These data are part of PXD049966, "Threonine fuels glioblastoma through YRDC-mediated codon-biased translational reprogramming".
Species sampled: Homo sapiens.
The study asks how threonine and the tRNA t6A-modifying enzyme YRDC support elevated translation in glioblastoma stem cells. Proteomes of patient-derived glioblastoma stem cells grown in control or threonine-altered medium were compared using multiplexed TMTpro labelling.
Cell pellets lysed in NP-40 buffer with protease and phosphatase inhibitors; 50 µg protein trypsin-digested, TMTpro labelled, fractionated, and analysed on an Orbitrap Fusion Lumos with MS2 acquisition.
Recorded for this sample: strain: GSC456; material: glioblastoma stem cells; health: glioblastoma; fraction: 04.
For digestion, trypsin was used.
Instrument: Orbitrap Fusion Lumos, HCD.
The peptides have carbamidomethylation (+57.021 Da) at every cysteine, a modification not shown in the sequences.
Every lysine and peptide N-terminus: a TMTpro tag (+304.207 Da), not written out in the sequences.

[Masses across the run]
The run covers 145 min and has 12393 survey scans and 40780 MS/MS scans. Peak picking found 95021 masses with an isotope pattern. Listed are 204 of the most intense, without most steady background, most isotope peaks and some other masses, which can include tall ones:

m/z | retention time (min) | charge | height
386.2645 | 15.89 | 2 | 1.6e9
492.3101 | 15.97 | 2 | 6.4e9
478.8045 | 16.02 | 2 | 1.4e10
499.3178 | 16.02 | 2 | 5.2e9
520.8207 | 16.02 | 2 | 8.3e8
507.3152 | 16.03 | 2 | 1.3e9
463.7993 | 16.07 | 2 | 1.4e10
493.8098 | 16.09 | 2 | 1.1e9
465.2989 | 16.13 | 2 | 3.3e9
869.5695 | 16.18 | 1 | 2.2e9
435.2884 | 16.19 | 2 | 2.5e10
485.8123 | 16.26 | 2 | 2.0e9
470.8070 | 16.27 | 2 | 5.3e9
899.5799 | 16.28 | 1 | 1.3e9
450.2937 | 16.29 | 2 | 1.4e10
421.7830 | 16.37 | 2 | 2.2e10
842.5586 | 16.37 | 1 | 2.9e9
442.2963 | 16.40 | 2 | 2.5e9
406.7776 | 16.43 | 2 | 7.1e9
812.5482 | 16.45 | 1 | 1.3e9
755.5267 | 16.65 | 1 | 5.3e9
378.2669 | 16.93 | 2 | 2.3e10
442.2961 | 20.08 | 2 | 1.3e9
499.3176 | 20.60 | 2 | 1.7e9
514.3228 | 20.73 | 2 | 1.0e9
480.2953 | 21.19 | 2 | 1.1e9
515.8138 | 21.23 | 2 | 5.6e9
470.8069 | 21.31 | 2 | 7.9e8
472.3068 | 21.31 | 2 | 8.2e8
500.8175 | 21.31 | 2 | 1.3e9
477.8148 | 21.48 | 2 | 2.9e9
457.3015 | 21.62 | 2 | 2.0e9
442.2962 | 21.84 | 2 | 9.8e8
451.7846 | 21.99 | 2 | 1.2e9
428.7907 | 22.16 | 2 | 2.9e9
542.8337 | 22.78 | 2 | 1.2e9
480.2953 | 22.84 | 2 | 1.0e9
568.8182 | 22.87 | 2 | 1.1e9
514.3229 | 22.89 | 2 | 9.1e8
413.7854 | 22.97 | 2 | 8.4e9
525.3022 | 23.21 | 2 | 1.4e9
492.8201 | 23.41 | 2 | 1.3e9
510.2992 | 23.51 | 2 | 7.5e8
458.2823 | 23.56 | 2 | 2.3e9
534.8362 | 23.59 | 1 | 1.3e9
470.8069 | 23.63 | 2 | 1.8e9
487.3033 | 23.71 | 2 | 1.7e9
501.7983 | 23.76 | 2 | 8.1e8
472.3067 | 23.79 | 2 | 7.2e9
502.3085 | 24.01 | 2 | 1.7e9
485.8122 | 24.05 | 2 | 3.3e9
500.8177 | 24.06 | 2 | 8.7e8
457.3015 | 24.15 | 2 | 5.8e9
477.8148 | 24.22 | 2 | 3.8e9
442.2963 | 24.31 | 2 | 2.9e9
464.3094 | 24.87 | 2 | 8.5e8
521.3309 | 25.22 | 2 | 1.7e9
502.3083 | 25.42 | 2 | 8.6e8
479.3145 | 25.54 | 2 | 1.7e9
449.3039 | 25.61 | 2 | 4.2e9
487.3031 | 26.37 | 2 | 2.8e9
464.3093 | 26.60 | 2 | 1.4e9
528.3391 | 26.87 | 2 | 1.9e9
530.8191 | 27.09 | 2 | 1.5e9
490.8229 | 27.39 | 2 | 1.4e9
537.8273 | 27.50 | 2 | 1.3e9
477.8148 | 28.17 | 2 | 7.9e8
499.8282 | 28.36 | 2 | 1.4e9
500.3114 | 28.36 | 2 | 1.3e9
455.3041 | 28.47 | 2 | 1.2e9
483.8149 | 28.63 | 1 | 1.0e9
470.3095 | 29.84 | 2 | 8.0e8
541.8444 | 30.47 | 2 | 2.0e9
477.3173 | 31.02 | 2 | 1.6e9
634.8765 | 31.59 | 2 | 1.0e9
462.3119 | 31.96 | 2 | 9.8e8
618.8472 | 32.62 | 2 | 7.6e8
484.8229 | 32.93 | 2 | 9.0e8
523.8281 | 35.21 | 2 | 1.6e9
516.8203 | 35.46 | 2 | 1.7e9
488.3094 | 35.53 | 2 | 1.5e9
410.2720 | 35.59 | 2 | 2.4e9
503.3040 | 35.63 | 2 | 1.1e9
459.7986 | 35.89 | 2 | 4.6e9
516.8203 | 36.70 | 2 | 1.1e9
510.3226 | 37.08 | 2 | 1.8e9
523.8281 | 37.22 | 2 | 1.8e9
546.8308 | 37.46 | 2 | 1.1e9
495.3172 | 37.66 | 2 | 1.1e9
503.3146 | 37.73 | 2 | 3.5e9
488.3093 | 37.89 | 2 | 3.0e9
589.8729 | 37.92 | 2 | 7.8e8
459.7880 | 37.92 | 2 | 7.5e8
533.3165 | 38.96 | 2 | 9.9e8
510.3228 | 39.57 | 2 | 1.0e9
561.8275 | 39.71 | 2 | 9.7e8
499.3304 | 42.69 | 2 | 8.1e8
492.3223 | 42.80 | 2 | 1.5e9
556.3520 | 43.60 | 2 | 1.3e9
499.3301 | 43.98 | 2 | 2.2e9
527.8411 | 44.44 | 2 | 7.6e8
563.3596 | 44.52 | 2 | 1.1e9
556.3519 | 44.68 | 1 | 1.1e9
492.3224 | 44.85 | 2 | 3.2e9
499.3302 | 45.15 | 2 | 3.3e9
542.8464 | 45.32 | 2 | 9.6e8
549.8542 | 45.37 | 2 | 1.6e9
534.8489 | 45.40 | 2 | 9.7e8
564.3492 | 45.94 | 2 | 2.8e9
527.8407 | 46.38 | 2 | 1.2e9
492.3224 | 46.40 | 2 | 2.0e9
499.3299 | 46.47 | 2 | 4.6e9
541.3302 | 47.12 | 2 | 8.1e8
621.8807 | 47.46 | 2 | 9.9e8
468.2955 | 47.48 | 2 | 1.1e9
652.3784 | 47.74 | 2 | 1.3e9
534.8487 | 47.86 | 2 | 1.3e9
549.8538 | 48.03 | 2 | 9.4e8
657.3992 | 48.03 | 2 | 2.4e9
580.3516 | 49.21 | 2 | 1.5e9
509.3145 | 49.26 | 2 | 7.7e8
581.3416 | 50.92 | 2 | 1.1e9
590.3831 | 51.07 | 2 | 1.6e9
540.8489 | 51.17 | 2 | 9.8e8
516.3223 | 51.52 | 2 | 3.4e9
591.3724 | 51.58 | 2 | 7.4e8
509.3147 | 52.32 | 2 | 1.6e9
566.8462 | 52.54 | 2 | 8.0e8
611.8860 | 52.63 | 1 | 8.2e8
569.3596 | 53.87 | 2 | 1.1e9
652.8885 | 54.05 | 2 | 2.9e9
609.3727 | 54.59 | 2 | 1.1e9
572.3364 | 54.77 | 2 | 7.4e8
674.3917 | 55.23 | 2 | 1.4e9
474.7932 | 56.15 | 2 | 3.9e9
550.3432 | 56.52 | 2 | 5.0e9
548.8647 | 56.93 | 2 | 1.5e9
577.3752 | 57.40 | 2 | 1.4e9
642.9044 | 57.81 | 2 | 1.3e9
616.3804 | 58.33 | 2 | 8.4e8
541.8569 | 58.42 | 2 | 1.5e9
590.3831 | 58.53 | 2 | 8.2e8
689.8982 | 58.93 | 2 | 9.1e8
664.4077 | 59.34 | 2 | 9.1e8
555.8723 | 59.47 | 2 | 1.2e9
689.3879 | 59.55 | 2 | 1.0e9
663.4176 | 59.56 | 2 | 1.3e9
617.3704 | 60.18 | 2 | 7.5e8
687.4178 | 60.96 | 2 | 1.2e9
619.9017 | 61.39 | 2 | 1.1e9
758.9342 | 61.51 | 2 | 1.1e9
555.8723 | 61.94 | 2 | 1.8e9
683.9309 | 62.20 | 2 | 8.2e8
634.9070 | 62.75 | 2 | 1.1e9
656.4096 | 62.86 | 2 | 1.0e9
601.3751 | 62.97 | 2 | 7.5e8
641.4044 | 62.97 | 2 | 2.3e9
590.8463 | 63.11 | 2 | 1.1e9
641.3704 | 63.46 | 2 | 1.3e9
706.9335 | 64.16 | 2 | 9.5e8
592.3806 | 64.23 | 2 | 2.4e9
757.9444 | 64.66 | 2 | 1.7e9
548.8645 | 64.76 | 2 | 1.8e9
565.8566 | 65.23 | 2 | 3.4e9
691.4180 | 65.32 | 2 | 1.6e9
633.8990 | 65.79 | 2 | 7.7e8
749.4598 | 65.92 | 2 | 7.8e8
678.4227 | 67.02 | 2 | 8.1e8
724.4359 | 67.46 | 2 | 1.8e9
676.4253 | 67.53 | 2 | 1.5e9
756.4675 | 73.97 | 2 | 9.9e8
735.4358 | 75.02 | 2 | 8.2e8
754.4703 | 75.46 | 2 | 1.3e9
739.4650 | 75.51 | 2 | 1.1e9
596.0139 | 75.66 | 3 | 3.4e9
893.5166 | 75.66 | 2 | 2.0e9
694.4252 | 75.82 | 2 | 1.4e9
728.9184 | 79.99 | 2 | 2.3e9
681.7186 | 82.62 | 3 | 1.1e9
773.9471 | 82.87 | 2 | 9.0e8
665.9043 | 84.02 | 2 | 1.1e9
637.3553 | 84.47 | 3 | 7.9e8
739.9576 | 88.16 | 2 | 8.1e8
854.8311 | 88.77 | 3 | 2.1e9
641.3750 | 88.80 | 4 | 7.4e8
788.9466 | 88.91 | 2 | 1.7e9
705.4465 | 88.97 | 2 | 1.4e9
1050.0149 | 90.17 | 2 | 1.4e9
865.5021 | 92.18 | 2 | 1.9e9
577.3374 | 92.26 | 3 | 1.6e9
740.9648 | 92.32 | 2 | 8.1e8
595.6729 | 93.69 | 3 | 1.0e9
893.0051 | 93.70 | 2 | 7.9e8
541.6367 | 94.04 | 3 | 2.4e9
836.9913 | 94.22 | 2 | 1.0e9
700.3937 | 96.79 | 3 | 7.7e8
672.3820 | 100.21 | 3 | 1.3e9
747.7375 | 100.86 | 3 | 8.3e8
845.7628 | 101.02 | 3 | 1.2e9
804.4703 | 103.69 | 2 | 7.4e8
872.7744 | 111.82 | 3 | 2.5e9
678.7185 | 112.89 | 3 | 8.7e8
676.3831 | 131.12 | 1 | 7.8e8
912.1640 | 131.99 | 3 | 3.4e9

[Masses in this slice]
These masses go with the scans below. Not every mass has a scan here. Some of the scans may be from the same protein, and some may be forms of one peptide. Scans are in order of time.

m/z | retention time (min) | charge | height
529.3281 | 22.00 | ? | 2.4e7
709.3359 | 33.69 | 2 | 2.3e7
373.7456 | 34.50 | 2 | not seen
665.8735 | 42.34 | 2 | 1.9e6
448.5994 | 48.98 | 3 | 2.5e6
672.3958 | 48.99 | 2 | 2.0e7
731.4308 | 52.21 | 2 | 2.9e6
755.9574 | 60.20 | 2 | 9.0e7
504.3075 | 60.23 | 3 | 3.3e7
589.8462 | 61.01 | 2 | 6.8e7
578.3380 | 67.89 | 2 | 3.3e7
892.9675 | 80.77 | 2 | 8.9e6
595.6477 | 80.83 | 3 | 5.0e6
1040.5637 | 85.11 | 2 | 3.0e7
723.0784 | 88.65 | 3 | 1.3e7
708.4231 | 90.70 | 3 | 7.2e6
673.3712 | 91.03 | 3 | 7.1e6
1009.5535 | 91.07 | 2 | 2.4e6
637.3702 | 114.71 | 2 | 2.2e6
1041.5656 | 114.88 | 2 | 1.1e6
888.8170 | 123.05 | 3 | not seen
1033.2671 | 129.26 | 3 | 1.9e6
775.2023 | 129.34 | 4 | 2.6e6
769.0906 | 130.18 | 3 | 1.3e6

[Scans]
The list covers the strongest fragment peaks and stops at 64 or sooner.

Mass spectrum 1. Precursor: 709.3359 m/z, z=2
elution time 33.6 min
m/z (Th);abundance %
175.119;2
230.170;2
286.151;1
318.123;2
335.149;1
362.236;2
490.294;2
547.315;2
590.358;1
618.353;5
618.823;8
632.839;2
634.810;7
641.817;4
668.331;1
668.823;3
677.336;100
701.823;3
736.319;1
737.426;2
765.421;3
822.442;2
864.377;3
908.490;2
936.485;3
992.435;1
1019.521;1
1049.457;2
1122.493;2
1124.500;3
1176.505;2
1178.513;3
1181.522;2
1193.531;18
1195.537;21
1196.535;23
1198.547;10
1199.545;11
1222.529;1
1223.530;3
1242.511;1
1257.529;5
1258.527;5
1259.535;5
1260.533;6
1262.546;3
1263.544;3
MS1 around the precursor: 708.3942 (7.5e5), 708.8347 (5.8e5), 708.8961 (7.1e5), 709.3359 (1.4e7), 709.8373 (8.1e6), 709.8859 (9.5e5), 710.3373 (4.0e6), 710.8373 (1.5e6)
Annotation: 175.119 y1 +R, 335.149 y2 +C, 362.236 b1 +G, 490.294 b2 +Q, 547.315 b3 +G, 618.353 b4 +A, 765.421 b5 +F, 822.442 b6 +G, 936.485 b7 +N, 318.123 y2-NH3, 736.319 y6-CH4SO, 864.377 y8-CH4SO, 992.435 y9-CH4SO, 1019.521 b8-CH4SO, 590.358 a4, 737.426 a5, 908.490 a7, 677.336 parent-CH4SO++
Putative peptide: GQGAFGNM(ox)CR (0.90)
Source protein: Large ribosomal subunit protein uL4 (RPL4, P36578)

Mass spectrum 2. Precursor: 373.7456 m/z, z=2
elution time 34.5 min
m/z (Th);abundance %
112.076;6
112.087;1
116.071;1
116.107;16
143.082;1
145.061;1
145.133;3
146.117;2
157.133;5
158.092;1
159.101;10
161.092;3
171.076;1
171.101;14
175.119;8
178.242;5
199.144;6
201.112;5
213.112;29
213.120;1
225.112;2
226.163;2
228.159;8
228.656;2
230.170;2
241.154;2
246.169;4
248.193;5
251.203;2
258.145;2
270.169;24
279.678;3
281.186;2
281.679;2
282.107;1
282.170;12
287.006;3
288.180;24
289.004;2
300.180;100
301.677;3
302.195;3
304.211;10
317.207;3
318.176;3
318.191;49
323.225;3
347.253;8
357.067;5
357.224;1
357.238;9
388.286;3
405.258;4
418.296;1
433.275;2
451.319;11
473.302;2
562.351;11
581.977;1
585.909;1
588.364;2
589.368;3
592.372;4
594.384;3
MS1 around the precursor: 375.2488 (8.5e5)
Annotation: no assignments
Putative peptide: unidentified

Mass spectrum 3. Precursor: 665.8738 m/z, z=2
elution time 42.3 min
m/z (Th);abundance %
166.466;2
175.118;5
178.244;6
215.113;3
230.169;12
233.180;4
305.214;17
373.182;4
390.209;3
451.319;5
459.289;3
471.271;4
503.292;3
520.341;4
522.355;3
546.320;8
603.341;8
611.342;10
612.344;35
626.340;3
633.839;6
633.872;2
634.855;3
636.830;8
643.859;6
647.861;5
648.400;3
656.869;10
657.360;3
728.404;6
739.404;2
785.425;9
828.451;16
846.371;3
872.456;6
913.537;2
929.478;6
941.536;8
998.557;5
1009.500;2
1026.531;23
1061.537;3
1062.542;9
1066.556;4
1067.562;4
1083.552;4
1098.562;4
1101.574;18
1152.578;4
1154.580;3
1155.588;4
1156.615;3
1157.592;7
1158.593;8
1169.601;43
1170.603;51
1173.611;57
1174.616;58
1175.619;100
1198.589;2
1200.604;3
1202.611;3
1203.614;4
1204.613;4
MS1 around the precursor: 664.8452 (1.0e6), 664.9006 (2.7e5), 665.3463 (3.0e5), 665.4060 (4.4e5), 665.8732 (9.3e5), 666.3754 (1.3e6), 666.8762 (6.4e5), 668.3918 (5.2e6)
Annotation: 175.118 y1 +R, 390.209 y4 +GTG, 503.292 y5 +L, 728.404 y7 +PQ, 785.425 y8 +G, 872.456 y9 +S, 929.478 y10 +G, 459.289 b2 +PG, 546.320 b3 +S, 603.341 b4 +G, 828.451 b6 +PQ, 941.536 b7 +L, 998.557 b8 +G, 215.113 y2-NH3, 373.182 y4-NH3, 913.537 a7, 656.869 parent-H2O++, 657.360 parent-NH3++, 305.214 tag ion
Putative peptide: PGSGPQLGTGR (0.99)
Source protein: PDZ domain-containing protein GIPC1 (GIPC1, O14908)

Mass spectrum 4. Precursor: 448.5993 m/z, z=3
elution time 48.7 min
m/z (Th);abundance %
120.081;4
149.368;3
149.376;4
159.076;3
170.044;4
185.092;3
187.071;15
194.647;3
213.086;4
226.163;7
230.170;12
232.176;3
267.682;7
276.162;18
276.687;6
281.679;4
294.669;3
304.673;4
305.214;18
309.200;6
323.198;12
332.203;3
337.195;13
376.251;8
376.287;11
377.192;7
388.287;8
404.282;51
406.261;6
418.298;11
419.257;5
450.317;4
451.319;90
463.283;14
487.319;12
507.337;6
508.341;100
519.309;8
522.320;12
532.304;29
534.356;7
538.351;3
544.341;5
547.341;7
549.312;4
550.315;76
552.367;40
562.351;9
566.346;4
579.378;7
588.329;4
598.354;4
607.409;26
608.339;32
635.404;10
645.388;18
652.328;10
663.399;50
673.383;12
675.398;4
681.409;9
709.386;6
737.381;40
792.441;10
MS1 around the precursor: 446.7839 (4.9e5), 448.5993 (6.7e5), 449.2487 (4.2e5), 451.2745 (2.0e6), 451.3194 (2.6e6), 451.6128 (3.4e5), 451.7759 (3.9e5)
Annotation: 451.319 y1 +K, 226.163 y1++, 508.341 y2 +G, 607.409 y3 +V, 404.282 b1 +V, 608.339 b3 +M(ox)G, 737.381 b4 +E, 487.319 b2-CH4SO, 544.341 b3-CH4SO, 673.383 b4-CH4SO, 376.287 a1, 709.386 a4, 305.214 tag ion
Putative peptide: VM(ox)GEVGK (0.95)
Source protein: ATP-citrate synthase (ACLY, P53396)

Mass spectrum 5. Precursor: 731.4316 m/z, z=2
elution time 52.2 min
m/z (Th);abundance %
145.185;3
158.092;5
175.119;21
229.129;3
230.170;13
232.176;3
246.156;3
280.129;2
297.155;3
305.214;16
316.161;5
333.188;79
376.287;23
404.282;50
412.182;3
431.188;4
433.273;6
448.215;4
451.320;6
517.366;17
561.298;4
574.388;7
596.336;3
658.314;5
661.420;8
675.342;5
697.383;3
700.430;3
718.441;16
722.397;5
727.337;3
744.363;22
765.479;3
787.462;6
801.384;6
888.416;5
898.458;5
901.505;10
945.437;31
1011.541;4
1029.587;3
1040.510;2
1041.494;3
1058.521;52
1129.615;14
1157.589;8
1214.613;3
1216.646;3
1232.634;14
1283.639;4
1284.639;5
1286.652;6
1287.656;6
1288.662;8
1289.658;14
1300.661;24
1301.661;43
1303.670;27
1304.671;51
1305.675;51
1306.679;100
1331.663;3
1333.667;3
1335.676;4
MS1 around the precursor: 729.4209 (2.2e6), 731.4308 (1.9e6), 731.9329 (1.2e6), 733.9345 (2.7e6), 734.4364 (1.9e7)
Annotation: 451.320 y1 +K, 765.479 y4 +SNI, 1029.587 y6 +YT, 433.273 b1 +Q, 596.336 b2 +Y, 697.383 b3 +T, 898.458 b5 +SN, 1011.541 b6 +I, 661.420 y3-NH3, 305.214 tag ion
Putative peptide: QYTSNIK (0.90)
Source protein: SEC14-like protein 1 (SEC14L1, Q92503)

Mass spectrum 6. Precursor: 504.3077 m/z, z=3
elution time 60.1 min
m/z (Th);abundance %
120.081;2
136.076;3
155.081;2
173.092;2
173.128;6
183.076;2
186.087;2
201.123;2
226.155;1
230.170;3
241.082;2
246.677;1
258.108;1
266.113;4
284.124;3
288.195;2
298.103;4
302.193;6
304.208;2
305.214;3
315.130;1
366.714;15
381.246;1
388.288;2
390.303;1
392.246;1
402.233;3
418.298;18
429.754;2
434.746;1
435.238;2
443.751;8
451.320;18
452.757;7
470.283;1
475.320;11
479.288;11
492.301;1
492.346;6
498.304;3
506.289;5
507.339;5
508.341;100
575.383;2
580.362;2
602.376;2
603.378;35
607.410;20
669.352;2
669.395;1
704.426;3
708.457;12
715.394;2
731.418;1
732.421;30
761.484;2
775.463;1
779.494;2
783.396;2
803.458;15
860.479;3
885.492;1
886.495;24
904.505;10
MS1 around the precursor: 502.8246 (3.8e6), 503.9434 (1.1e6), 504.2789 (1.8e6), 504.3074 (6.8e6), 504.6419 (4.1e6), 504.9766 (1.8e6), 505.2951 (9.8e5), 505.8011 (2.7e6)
Annotation: 451.320 y1 +K, 508.341 y2 +G, 607.410 y3 +V, 304.208 y3++, 708.457 y4 +T, 779.494 y5 +A, 418.298 b1 +L, 475.320 b2 +G, 603.378 b3 +Q, 732.421 b4 +E, 803.458 b5 +A, 904.505 b6 +T, 761.484 y5-H2O, 381.246 y5-H2O++, 715.394 b4-NH3, 886.495 b6-H2O, 390.303 a1, 575.383 a3, 704.426 a4, 775.463 a5, 498.304 parent-H2O+++, 155.081 internal-AT-H2O, 173.092 internal-AT, 173.128 internal-TV-CO, 186.087 internal-GQ, 201.123 internal-TV, 258.108 internal-QE, 315.130 internal-GQE, 305.214 tag ion
Putative peptide: LGQEATVGK (0.99)
Source protein: ATP-citrate synthase (ACLY, P53396)

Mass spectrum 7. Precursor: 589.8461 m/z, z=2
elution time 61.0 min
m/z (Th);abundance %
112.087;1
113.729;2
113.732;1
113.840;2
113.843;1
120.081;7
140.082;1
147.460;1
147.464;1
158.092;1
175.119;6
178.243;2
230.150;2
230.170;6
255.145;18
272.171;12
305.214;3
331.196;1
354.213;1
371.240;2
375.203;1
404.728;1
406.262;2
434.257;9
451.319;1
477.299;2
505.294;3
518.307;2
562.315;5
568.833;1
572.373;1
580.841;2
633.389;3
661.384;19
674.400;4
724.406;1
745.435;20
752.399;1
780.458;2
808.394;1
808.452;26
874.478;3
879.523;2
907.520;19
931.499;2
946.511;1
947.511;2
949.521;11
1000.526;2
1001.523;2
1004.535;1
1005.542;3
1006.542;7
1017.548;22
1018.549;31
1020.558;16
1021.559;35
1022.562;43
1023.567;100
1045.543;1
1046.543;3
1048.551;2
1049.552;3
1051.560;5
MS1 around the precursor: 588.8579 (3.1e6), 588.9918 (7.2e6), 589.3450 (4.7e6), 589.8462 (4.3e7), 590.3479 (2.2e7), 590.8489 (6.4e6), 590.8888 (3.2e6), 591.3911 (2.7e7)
Annotation: 175.119 y1 +R, 272.171 y2 +P, 371.240 y3 +V, 518.307 y4 +F, 674.400 y6 +GV, 745.435 y7 +A, 434.257 b1 +E, 505.294 b2 +A, 562.315 b3 +G, 661.384 b4 +V, 808.452 b5 +F, 907.520 b6 +V, 158.092 y1-NH3, 255.145 y2-NH3, 354.213 y3-NH3, 406.262 a1, 477.299 a2, 633.389 a4, 780.458 a5, 879.523 a6, 580.841 parent-H2O++, 375.203 internal-AGVF, 112.087 immonium R-NH3, 120.081 immonium F, 305.214 tag ion
Putative peptide: EAGVFVPR (0.99)
Source protein: ATP-citrate synthase (ACLY, P53396)

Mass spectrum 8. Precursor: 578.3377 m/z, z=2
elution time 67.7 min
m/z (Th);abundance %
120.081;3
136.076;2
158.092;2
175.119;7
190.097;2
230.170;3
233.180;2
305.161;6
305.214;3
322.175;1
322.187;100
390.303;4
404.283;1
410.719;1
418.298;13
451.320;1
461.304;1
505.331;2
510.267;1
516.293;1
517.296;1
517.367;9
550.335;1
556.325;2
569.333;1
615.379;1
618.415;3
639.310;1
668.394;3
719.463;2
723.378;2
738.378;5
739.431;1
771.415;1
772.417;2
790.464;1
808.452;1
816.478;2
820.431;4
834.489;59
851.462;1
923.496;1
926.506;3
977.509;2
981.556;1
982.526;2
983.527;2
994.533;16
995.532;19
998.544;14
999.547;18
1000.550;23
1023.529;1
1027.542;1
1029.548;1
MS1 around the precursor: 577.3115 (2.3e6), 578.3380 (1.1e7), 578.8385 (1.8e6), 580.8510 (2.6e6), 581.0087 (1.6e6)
Annotation: 175.119 y1 +R, 322.187 y2 +F, 639.310 y5 +TTD, 738.378 y6 +V, 418.298 b1 +I, 517.367 b2 +V, 618.415 b3 +T, 719.463 b4 +T, 834.489 b5 +D, 981.556 b6 +F, 158.092 y1-NH3, 305.161 y2-NH3, 816.478 b5-H2O, 390.303 a1, 569.333 parent-H2O++, 120.081 immonium F, 305.214 tag ion
Putative peptide: IVTTDFR (0.99)
Source protein: Lysosomal Pro-X carboxypeptidase (PRCP, P42785)

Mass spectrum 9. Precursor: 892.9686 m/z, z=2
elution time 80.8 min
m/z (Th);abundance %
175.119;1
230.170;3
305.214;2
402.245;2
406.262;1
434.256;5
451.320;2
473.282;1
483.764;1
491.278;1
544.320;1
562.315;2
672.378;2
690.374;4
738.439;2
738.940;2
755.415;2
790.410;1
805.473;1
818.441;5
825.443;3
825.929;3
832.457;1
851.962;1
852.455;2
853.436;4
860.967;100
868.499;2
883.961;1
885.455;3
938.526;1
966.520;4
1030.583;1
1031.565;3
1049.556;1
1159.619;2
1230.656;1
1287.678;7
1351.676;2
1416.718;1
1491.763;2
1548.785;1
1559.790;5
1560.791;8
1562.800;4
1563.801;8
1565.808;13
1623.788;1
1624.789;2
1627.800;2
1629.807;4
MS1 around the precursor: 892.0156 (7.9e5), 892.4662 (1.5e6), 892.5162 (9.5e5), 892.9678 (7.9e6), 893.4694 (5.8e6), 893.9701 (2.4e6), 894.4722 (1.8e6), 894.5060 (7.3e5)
Annotation: 175.119 y1 +R, 402.245 y4 +GLG, 473.282 y5 +A, 544.320 y6 +A, 672.378 y7 +Q, 1351.676 y13, 434.256 b1 +E, 491.278 b2 +G, 562.315 b3 +A, 690.374 b4 +Q, 853.436 b5 +Y, 966.520 b6 +L, 755.415 y8-CH4SO, 868.499 y9-CH4SO, 1031.565 y10-CH4SO, 1159.619 y11-CH4SO, 1230.656 y12-CH4SO, 1287.678 y13-CH4SO, 1049.556 b7-CH4SO, 406.262 a1, 825.443 a5, 938.526 a6, 860.967 parent-CH4SO++, 883.961 parent-H2O++, 305.214 tag ion
Putative peptide: EGAQYLM(ox)QAAGLGR (0.90)
Source protein: Solute carrier family 12 member 2 (SLC12A2, P55011)

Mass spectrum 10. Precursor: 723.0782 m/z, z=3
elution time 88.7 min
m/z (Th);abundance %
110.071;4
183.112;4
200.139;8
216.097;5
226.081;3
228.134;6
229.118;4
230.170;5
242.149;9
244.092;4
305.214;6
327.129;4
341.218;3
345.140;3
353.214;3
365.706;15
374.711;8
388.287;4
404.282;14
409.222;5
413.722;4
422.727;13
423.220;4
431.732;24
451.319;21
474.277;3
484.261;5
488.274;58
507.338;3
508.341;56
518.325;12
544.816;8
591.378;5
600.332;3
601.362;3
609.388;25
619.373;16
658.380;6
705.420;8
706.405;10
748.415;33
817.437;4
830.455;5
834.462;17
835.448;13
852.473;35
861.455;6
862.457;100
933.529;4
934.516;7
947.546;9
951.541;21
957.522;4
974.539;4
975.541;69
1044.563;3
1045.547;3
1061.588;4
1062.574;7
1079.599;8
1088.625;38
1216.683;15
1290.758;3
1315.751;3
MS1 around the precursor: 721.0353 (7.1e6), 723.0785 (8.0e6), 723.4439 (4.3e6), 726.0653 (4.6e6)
Annotation: 451.319 y1 +K, 508.341 y2 +G, 609.388 y3 +T, 852.473 y5 +EN, 951.541 y6 +V, 1079.599 y7 +Q, 404.282 b1 +V, 518.325 b2 +N, 619.373 b3 +T, 748.415 b4 +E, 862.457 b5 +N, 975.541 b6 +L, 1088.625 b7 +L, 1216.683 b8 +Q, 1315.751 b9 +V, 705.420 y4-H2O, 706.405 y4-NH3, 353.214 y4-H2O++, 834.462 y5-H2O, 835.448 y5-NH3, 933.529 y6-H2O, 934.516 y6-NH3, 1061.588 y7-H2O, 1062.574 y7-NH3, 601.362 b3-H2O, 957.522 b6-H2O, 591.378 a3, 947.546 a6, 200.139 internal-NL-CO, 216.097 internal-NT, 226.081 internal-EN-H2O, 228.134 internal-NL, 229.118 internal-VE, 242.149 internal-LQ, 244.092 internal-EN, 327.129 internal-NTE-H2O, 341.218 internal-NLL, 345.140 internal-NTE, 305.214 tag ion
Putative peptide: VNTENLLQVENTGK (0.99)
Source protein: Phenazine biosynthesis-like domain-containing protein (PBLD, P30039)

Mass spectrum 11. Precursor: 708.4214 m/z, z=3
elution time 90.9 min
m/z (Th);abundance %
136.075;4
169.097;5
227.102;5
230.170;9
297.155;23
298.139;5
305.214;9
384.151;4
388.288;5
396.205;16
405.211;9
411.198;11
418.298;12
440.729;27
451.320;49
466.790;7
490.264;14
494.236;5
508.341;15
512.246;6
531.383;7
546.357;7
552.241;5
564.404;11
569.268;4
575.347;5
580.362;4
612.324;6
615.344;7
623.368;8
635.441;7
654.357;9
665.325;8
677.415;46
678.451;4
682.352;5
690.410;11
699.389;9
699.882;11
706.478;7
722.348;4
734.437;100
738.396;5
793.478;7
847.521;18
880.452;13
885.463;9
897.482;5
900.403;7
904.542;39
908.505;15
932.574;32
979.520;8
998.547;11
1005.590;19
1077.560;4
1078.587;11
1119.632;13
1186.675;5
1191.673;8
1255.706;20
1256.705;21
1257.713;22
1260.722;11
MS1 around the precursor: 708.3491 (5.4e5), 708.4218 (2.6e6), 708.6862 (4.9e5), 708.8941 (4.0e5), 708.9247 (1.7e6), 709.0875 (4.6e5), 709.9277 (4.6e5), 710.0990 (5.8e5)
Annotation: 451.320 y1 +K, 564.404 y2 +L, 635.441 y3 +A, 706.478 y4 +A, 932.574 y6 +PE, 466.790 y6++, 575.347 b3 +QAA, 880.452 b6 +SM(ox)A, 979.520 b7 +V, 1078.587 b8 +V, 1191.673 b9 +I, 305.214 tag ion
Putative peptide: QAASM(ox)AVVIPEAALK (0.90)
Source protein: SEC14-like protein 1 (SEC14L1, Q92503)

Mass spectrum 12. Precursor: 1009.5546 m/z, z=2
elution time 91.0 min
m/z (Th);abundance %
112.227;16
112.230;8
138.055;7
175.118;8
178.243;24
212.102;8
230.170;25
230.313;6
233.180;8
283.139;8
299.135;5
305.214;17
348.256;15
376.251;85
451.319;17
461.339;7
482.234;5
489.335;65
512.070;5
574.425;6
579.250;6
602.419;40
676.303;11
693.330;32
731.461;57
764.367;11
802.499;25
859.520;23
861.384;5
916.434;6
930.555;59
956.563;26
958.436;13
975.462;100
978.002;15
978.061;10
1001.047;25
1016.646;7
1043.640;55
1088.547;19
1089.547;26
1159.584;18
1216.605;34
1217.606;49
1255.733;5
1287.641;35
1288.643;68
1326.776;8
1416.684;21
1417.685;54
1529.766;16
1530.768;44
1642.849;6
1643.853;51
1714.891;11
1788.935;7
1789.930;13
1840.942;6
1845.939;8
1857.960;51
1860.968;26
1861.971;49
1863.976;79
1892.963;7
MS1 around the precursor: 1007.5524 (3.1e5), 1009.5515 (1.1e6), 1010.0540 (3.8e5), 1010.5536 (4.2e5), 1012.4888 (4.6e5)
Annotation: 175.118 y1 +R, 482.234 y4 +SYG, 693.330 y6 +PN, 764.367 y7 +A, 975.462 y9 +PN, 1088.547 y10 +L, 1159.584 y11 +A, 1216.605 y12 +G, 1287.641 y13 +A, 1416.684 y14 +E, 1529.766 y15 +L, 1642.849 y16 +L, 376.251 b1 +A, 489.335 b2 +L, 602.419 b3 +L, 731.461 b4 +E, 802.499 b5 +A, 859.520 b6 +G, 930.555 b7 +A, 1043.640 b8 +L, 579.250 y5-NH3, 676.303 y6-NH3, 861.384 y8-NH3, 958.436 y9-NH3, 348.256 a1, 461.339 a2, 574.425 a3, 1001.047 parent-NH3++, 212.102 internal-PN, 283.139 internal-PNA, 299.135 internal-PNS, 305.214 tag ion, 1089.547 y10 isotope, 1217.606 y12 isotope
Putative peptide: ALLEAGALPNAPNSYGR (0.99)
Source protein: Cyclin-dependent kinase inhibitor 2A (CDKN2A, P42771)

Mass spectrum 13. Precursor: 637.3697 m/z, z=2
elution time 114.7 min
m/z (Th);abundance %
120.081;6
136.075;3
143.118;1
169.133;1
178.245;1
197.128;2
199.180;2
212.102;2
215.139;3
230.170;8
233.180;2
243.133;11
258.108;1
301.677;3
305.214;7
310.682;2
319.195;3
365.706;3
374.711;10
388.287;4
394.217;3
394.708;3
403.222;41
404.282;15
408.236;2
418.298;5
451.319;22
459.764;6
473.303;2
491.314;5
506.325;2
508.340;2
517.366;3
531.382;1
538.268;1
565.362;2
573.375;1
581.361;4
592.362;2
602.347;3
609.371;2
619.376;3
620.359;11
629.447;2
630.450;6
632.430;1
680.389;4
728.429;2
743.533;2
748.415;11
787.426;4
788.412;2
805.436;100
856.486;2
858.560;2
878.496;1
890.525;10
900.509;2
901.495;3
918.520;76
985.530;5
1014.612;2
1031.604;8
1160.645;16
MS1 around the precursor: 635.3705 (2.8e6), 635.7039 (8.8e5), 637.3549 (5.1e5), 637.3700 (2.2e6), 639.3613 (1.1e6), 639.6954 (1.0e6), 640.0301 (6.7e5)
Annotation: no assignments
Putative peptide: no confident match

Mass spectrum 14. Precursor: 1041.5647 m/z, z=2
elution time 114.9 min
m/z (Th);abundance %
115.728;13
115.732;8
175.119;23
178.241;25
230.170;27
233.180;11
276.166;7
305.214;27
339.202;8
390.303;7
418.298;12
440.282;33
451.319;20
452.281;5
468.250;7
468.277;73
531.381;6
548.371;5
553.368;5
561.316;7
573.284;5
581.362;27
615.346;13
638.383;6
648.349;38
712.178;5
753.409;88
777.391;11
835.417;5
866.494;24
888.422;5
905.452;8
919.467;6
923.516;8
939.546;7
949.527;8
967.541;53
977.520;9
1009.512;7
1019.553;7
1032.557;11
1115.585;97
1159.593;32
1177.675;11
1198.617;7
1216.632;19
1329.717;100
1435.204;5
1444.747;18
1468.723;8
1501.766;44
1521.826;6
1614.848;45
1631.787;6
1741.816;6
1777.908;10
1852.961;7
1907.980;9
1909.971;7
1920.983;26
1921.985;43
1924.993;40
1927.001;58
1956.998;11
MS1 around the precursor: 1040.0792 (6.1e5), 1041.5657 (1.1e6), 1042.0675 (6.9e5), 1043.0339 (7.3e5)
Annotation: 175.119 y1 +R, 561.316 y4 +CLI, 648.349 y5 +S, 777.391 y6 +E, 905.452 y7 +Q, 1115.585 y9 +PL, 1216.632 y10 +T, 1329.717 y11 +L, 1444.747 y12 +D, 1501.766 y13 +G, 1614.848 y14 +L, 468.277 b1 +Y, 581.362 b2 +L, 638.383 b3 +G, 753.409 b4 +D, 866.494 b5 +L, 967.541 b6 +T, 1177.675 b8 +PL, 888.422 y7-NH3, 1198.617 y10-H2O, 949.527 b6-H2O, 1777.908 b13-NH3, 440.282 a1, 553.368 a2, 939.546 a6, 1032.557 parent-H2O++, 339.202 internal-PLQ, 305.214 tag ion
Putative peptide: YLGDLTPLQESCLIR (0.99)
Source protein: SEC14-like protein 1 (SEC14L1, Q92503)

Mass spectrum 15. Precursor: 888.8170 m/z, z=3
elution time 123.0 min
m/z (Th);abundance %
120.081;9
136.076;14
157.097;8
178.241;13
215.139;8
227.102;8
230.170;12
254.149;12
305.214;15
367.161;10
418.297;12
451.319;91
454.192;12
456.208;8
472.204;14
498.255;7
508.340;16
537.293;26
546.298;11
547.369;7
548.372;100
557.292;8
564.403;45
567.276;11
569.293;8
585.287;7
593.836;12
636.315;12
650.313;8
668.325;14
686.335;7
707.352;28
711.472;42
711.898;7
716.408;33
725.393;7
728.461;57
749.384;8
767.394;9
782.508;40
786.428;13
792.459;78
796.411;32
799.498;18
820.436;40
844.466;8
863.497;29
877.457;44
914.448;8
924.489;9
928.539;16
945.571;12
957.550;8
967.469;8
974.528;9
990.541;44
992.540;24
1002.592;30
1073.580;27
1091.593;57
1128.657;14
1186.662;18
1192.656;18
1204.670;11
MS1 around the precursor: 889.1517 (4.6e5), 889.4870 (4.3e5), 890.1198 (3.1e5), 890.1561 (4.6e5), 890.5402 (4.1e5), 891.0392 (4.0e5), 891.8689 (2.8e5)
Annotation: 451.319 y1 +K, 564.403 y2 +I, 711.472 y3 +F, 782.508 y4 +A, 945.571 y5 +Y, 1002.592 y6 +G, 636.315 b3 +SED, 707.352 b4 +A, 820.436 b5 +L, 877.457 b6 +G, 990.541 b7 +L, 1091.593 b8 +T, 1204.670 b9 +I, 928.539 y5-NH3, 1073.580 b8-H2O, 1186.662 b9-H2O, 215.139 internal-LT, 120.081 immonium F, 136.076 immonium Y, 305.214 tag ion
Putative peptide: SEDALGLTITDNGAGYAFIK (0.99)
Source protein: PDZ domain-containing protein GIPC1 (GIPC1, O14908)

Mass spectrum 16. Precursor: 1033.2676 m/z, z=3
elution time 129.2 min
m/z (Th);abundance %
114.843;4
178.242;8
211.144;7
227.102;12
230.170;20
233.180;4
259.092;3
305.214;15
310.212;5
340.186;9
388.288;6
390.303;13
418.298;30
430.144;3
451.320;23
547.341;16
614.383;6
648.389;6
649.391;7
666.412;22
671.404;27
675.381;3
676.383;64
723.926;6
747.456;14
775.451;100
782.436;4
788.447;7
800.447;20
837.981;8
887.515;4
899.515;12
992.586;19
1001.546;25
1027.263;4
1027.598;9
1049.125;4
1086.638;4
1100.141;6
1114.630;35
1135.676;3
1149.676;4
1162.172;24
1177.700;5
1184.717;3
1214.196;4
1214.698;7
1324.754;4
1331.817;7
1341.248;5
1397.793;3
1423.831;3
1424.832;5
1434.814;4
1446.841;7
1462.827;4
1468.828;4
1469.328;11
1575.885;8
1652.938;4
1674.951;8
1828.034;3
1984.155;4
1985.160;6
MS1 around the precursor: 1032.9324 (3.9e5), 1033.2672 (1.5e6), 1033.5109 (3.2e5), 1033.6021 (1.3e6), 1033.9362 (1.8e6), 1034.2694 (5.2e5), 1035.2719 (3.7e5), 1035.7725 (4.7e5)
Annotation: 451.320 y1 +K, 614.383 y2 +Y, 671.404 y3 +G, 800.447 y4 +E, 899.515 y5 +V, 1331.817 y6 +K, 666.412 y6++, 1446.841 y7 +D, 723.926 y7++, 1575.885 y8 +E, 788.447 y8++, 1674.951 y9 +V, 837.981 y9++, 887.515 y10++ +V, 1984.155 y12 +PL, 992.586 y12++, 1049.125 y13++ +L, 1162.172 y15++ +PE, 418.298 b1 +I, 547.341 b2 +E, 676.383 b3 +E, 775.451 b4 +V, 1001.546 b6 +PE, 1114.630 b7 +L, 1423.831 b10 +PLV, 1100.141 b14++, 1149.676 b15++ +V, 1214.196 b16++ +E, 782.436 y4-H2O, 390.303 a1, 648.389 a3, 747.456 a4, 1086.638 a7, 1027.263 parent-H2O+++, 1027.598 parent-NH3+++, 211.144 internal-LP, 227.102 internal-PE, 259.092 internal-EE, 310.212 internal-PLV, 340.186 internal-PEL, 649.391 internal-PELPLV, 305.214 tag ion, 1214.698 b16++ isotope, 1424.832 b10 isotope, 1985.160 y12 isotope
Putative peptide: IEEVPELPLVVEDKVEGYK (0.99)
Source protein: Large ribosomal subunit protein uL4 (RPL4, P36578)

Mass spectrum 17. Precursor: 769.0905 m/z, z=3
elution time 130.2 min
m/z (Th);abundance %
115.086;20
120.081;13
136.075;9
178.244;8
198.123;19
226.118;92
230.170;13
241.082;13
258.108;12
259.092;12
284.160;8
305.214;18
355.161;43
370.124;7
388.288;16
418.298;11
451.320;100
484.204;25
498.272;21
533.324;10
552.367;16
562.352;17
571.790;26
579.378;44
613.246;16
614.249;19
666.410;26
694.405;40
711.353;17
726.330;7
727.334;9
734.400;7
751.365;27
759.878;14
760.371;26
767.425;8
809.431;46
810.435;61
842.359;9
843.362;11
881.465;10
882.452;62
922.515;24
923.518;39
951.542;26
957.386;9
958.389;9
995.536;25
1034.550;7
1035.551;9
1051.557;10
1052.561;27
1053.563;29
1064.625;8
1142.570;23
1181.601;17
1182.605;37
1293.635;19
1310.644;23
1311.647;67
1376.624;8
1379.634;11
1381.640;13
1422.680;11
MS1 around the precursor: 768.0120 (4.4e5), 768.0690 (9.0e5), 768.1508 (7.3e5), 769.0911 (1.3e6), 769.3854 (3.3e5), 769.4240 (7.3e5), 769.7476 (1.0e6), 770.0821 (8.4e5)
Annotation: 451.320 y1 +K, 552.367 y2 +T, 666.410 y3 +N, 951.542 y6 +GDI, 1064.625 y7 +L, 418.298 b1 +I, 533.324 b2 +D, 767.425 b4 +FS, 882.452 b5 +D, 995.536 b6 +I, 1142.570 b7 +M(ox), 120.081 immonium F, 305.214 tag ion
Putative peptide: IDFSDIM(ox)VLGDINTK (0.99)
Source protein: Solute carrier family 12 member 2 (SLC12A2, P55011)

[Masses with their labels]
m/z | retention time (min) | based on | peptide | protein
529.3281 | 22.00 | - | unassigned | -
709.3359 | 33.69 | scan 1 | GQGAFGNM(ox)CR | RPL4
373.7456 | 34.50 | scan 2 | unassigned | -
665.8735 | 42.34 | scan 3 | PGSGPQLGTGR | GIPC1
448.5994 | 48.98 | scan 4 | VM(ox)GEVGK | ACLY
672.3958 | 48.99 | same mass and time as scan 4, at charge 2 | VM(ox)GEVGK | ACLY
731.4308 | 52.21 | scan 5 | QYTSNIK | SEC14L1
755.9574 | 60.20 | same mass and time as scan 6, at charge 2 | LGQEATVGK | ACLY
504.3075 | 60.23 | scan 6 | LGQEATVGK | ACLY
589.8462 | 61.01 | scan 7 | EAGVFVPR | ACLY
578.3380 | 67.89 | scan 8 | IVTTDFR | PRCP
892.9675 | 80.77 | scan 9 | EGAQYLM(ox)QAAGLGR | SLC12A2
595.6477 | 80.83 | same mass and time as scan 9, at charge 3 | EGAQYLM(ox)QAAGLGR | SLC12A2
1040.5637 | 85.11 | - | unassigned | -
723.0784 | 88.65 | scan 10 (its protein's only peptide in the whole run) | VNTENLLQVENTGK | PBLD (rests on one peptide)
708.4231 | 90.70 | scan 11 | QAASM(ox)AVVIPEAALK | SEC14L1
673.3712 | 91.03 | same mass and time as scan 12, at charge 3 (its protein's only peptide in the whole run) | ALLEAGALPNAPNSYGR | CDKN2A (rests on one peptide)
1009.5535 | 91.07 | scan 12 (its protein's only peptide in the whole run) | ALLEAGALPNAPNSYGR | CDKN2A (rests on one peptide)
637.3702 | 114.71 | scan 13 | unassigned | -
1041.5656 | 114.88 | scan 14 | YLGDLTPLQESCLIR | SEC14L1
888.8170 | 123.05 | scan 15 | SEDALGLTITDNGAGYAFIK | GIPC1
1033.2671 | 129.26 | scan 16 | IEEVPELPLVVEDKVEGYK | RPL4
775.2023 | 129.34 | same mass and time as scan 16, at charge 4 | IEEVPELPLVVEDKVEGYK | RPL4
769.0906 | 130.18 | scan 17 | IDFSDIM(ox)VLGDINTK | SLC12A2

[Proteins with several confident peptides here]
- Scans 1 and 16: 2 peptides of Large ribosomal subunit protein uL4 (RPL4, P36578). These scans cover residues 88-97 and 144-162 of its 427 residues.
- Scans 3 and 15: 2 peptides of PDZ domain-containing protein GIPC1 (GIPC1, O14908). These scans cover residues 139-158 and 230-240 of its 333 residues.
- Scans 4, 6 and 7: 3 peptides of ATP-citrate synthase (ACLY, P53396). These scans cover residues 89-97, 390-396 and 781-788 of its 1101 residues.
- Scans 5, 11 and 14: 3 peptides of SEC14-like protein 1 (SEC14L1, Q92503). These scans cover residues 151-157, 200-214 and 247-261 of its 715 residues.
- Scans 9 and 17: 2 peptides of Solute carrier family 12 member 2 (SLC12A2, P55011). These scans cover residues 865-878 and 1081-1095 of its 1212 residues.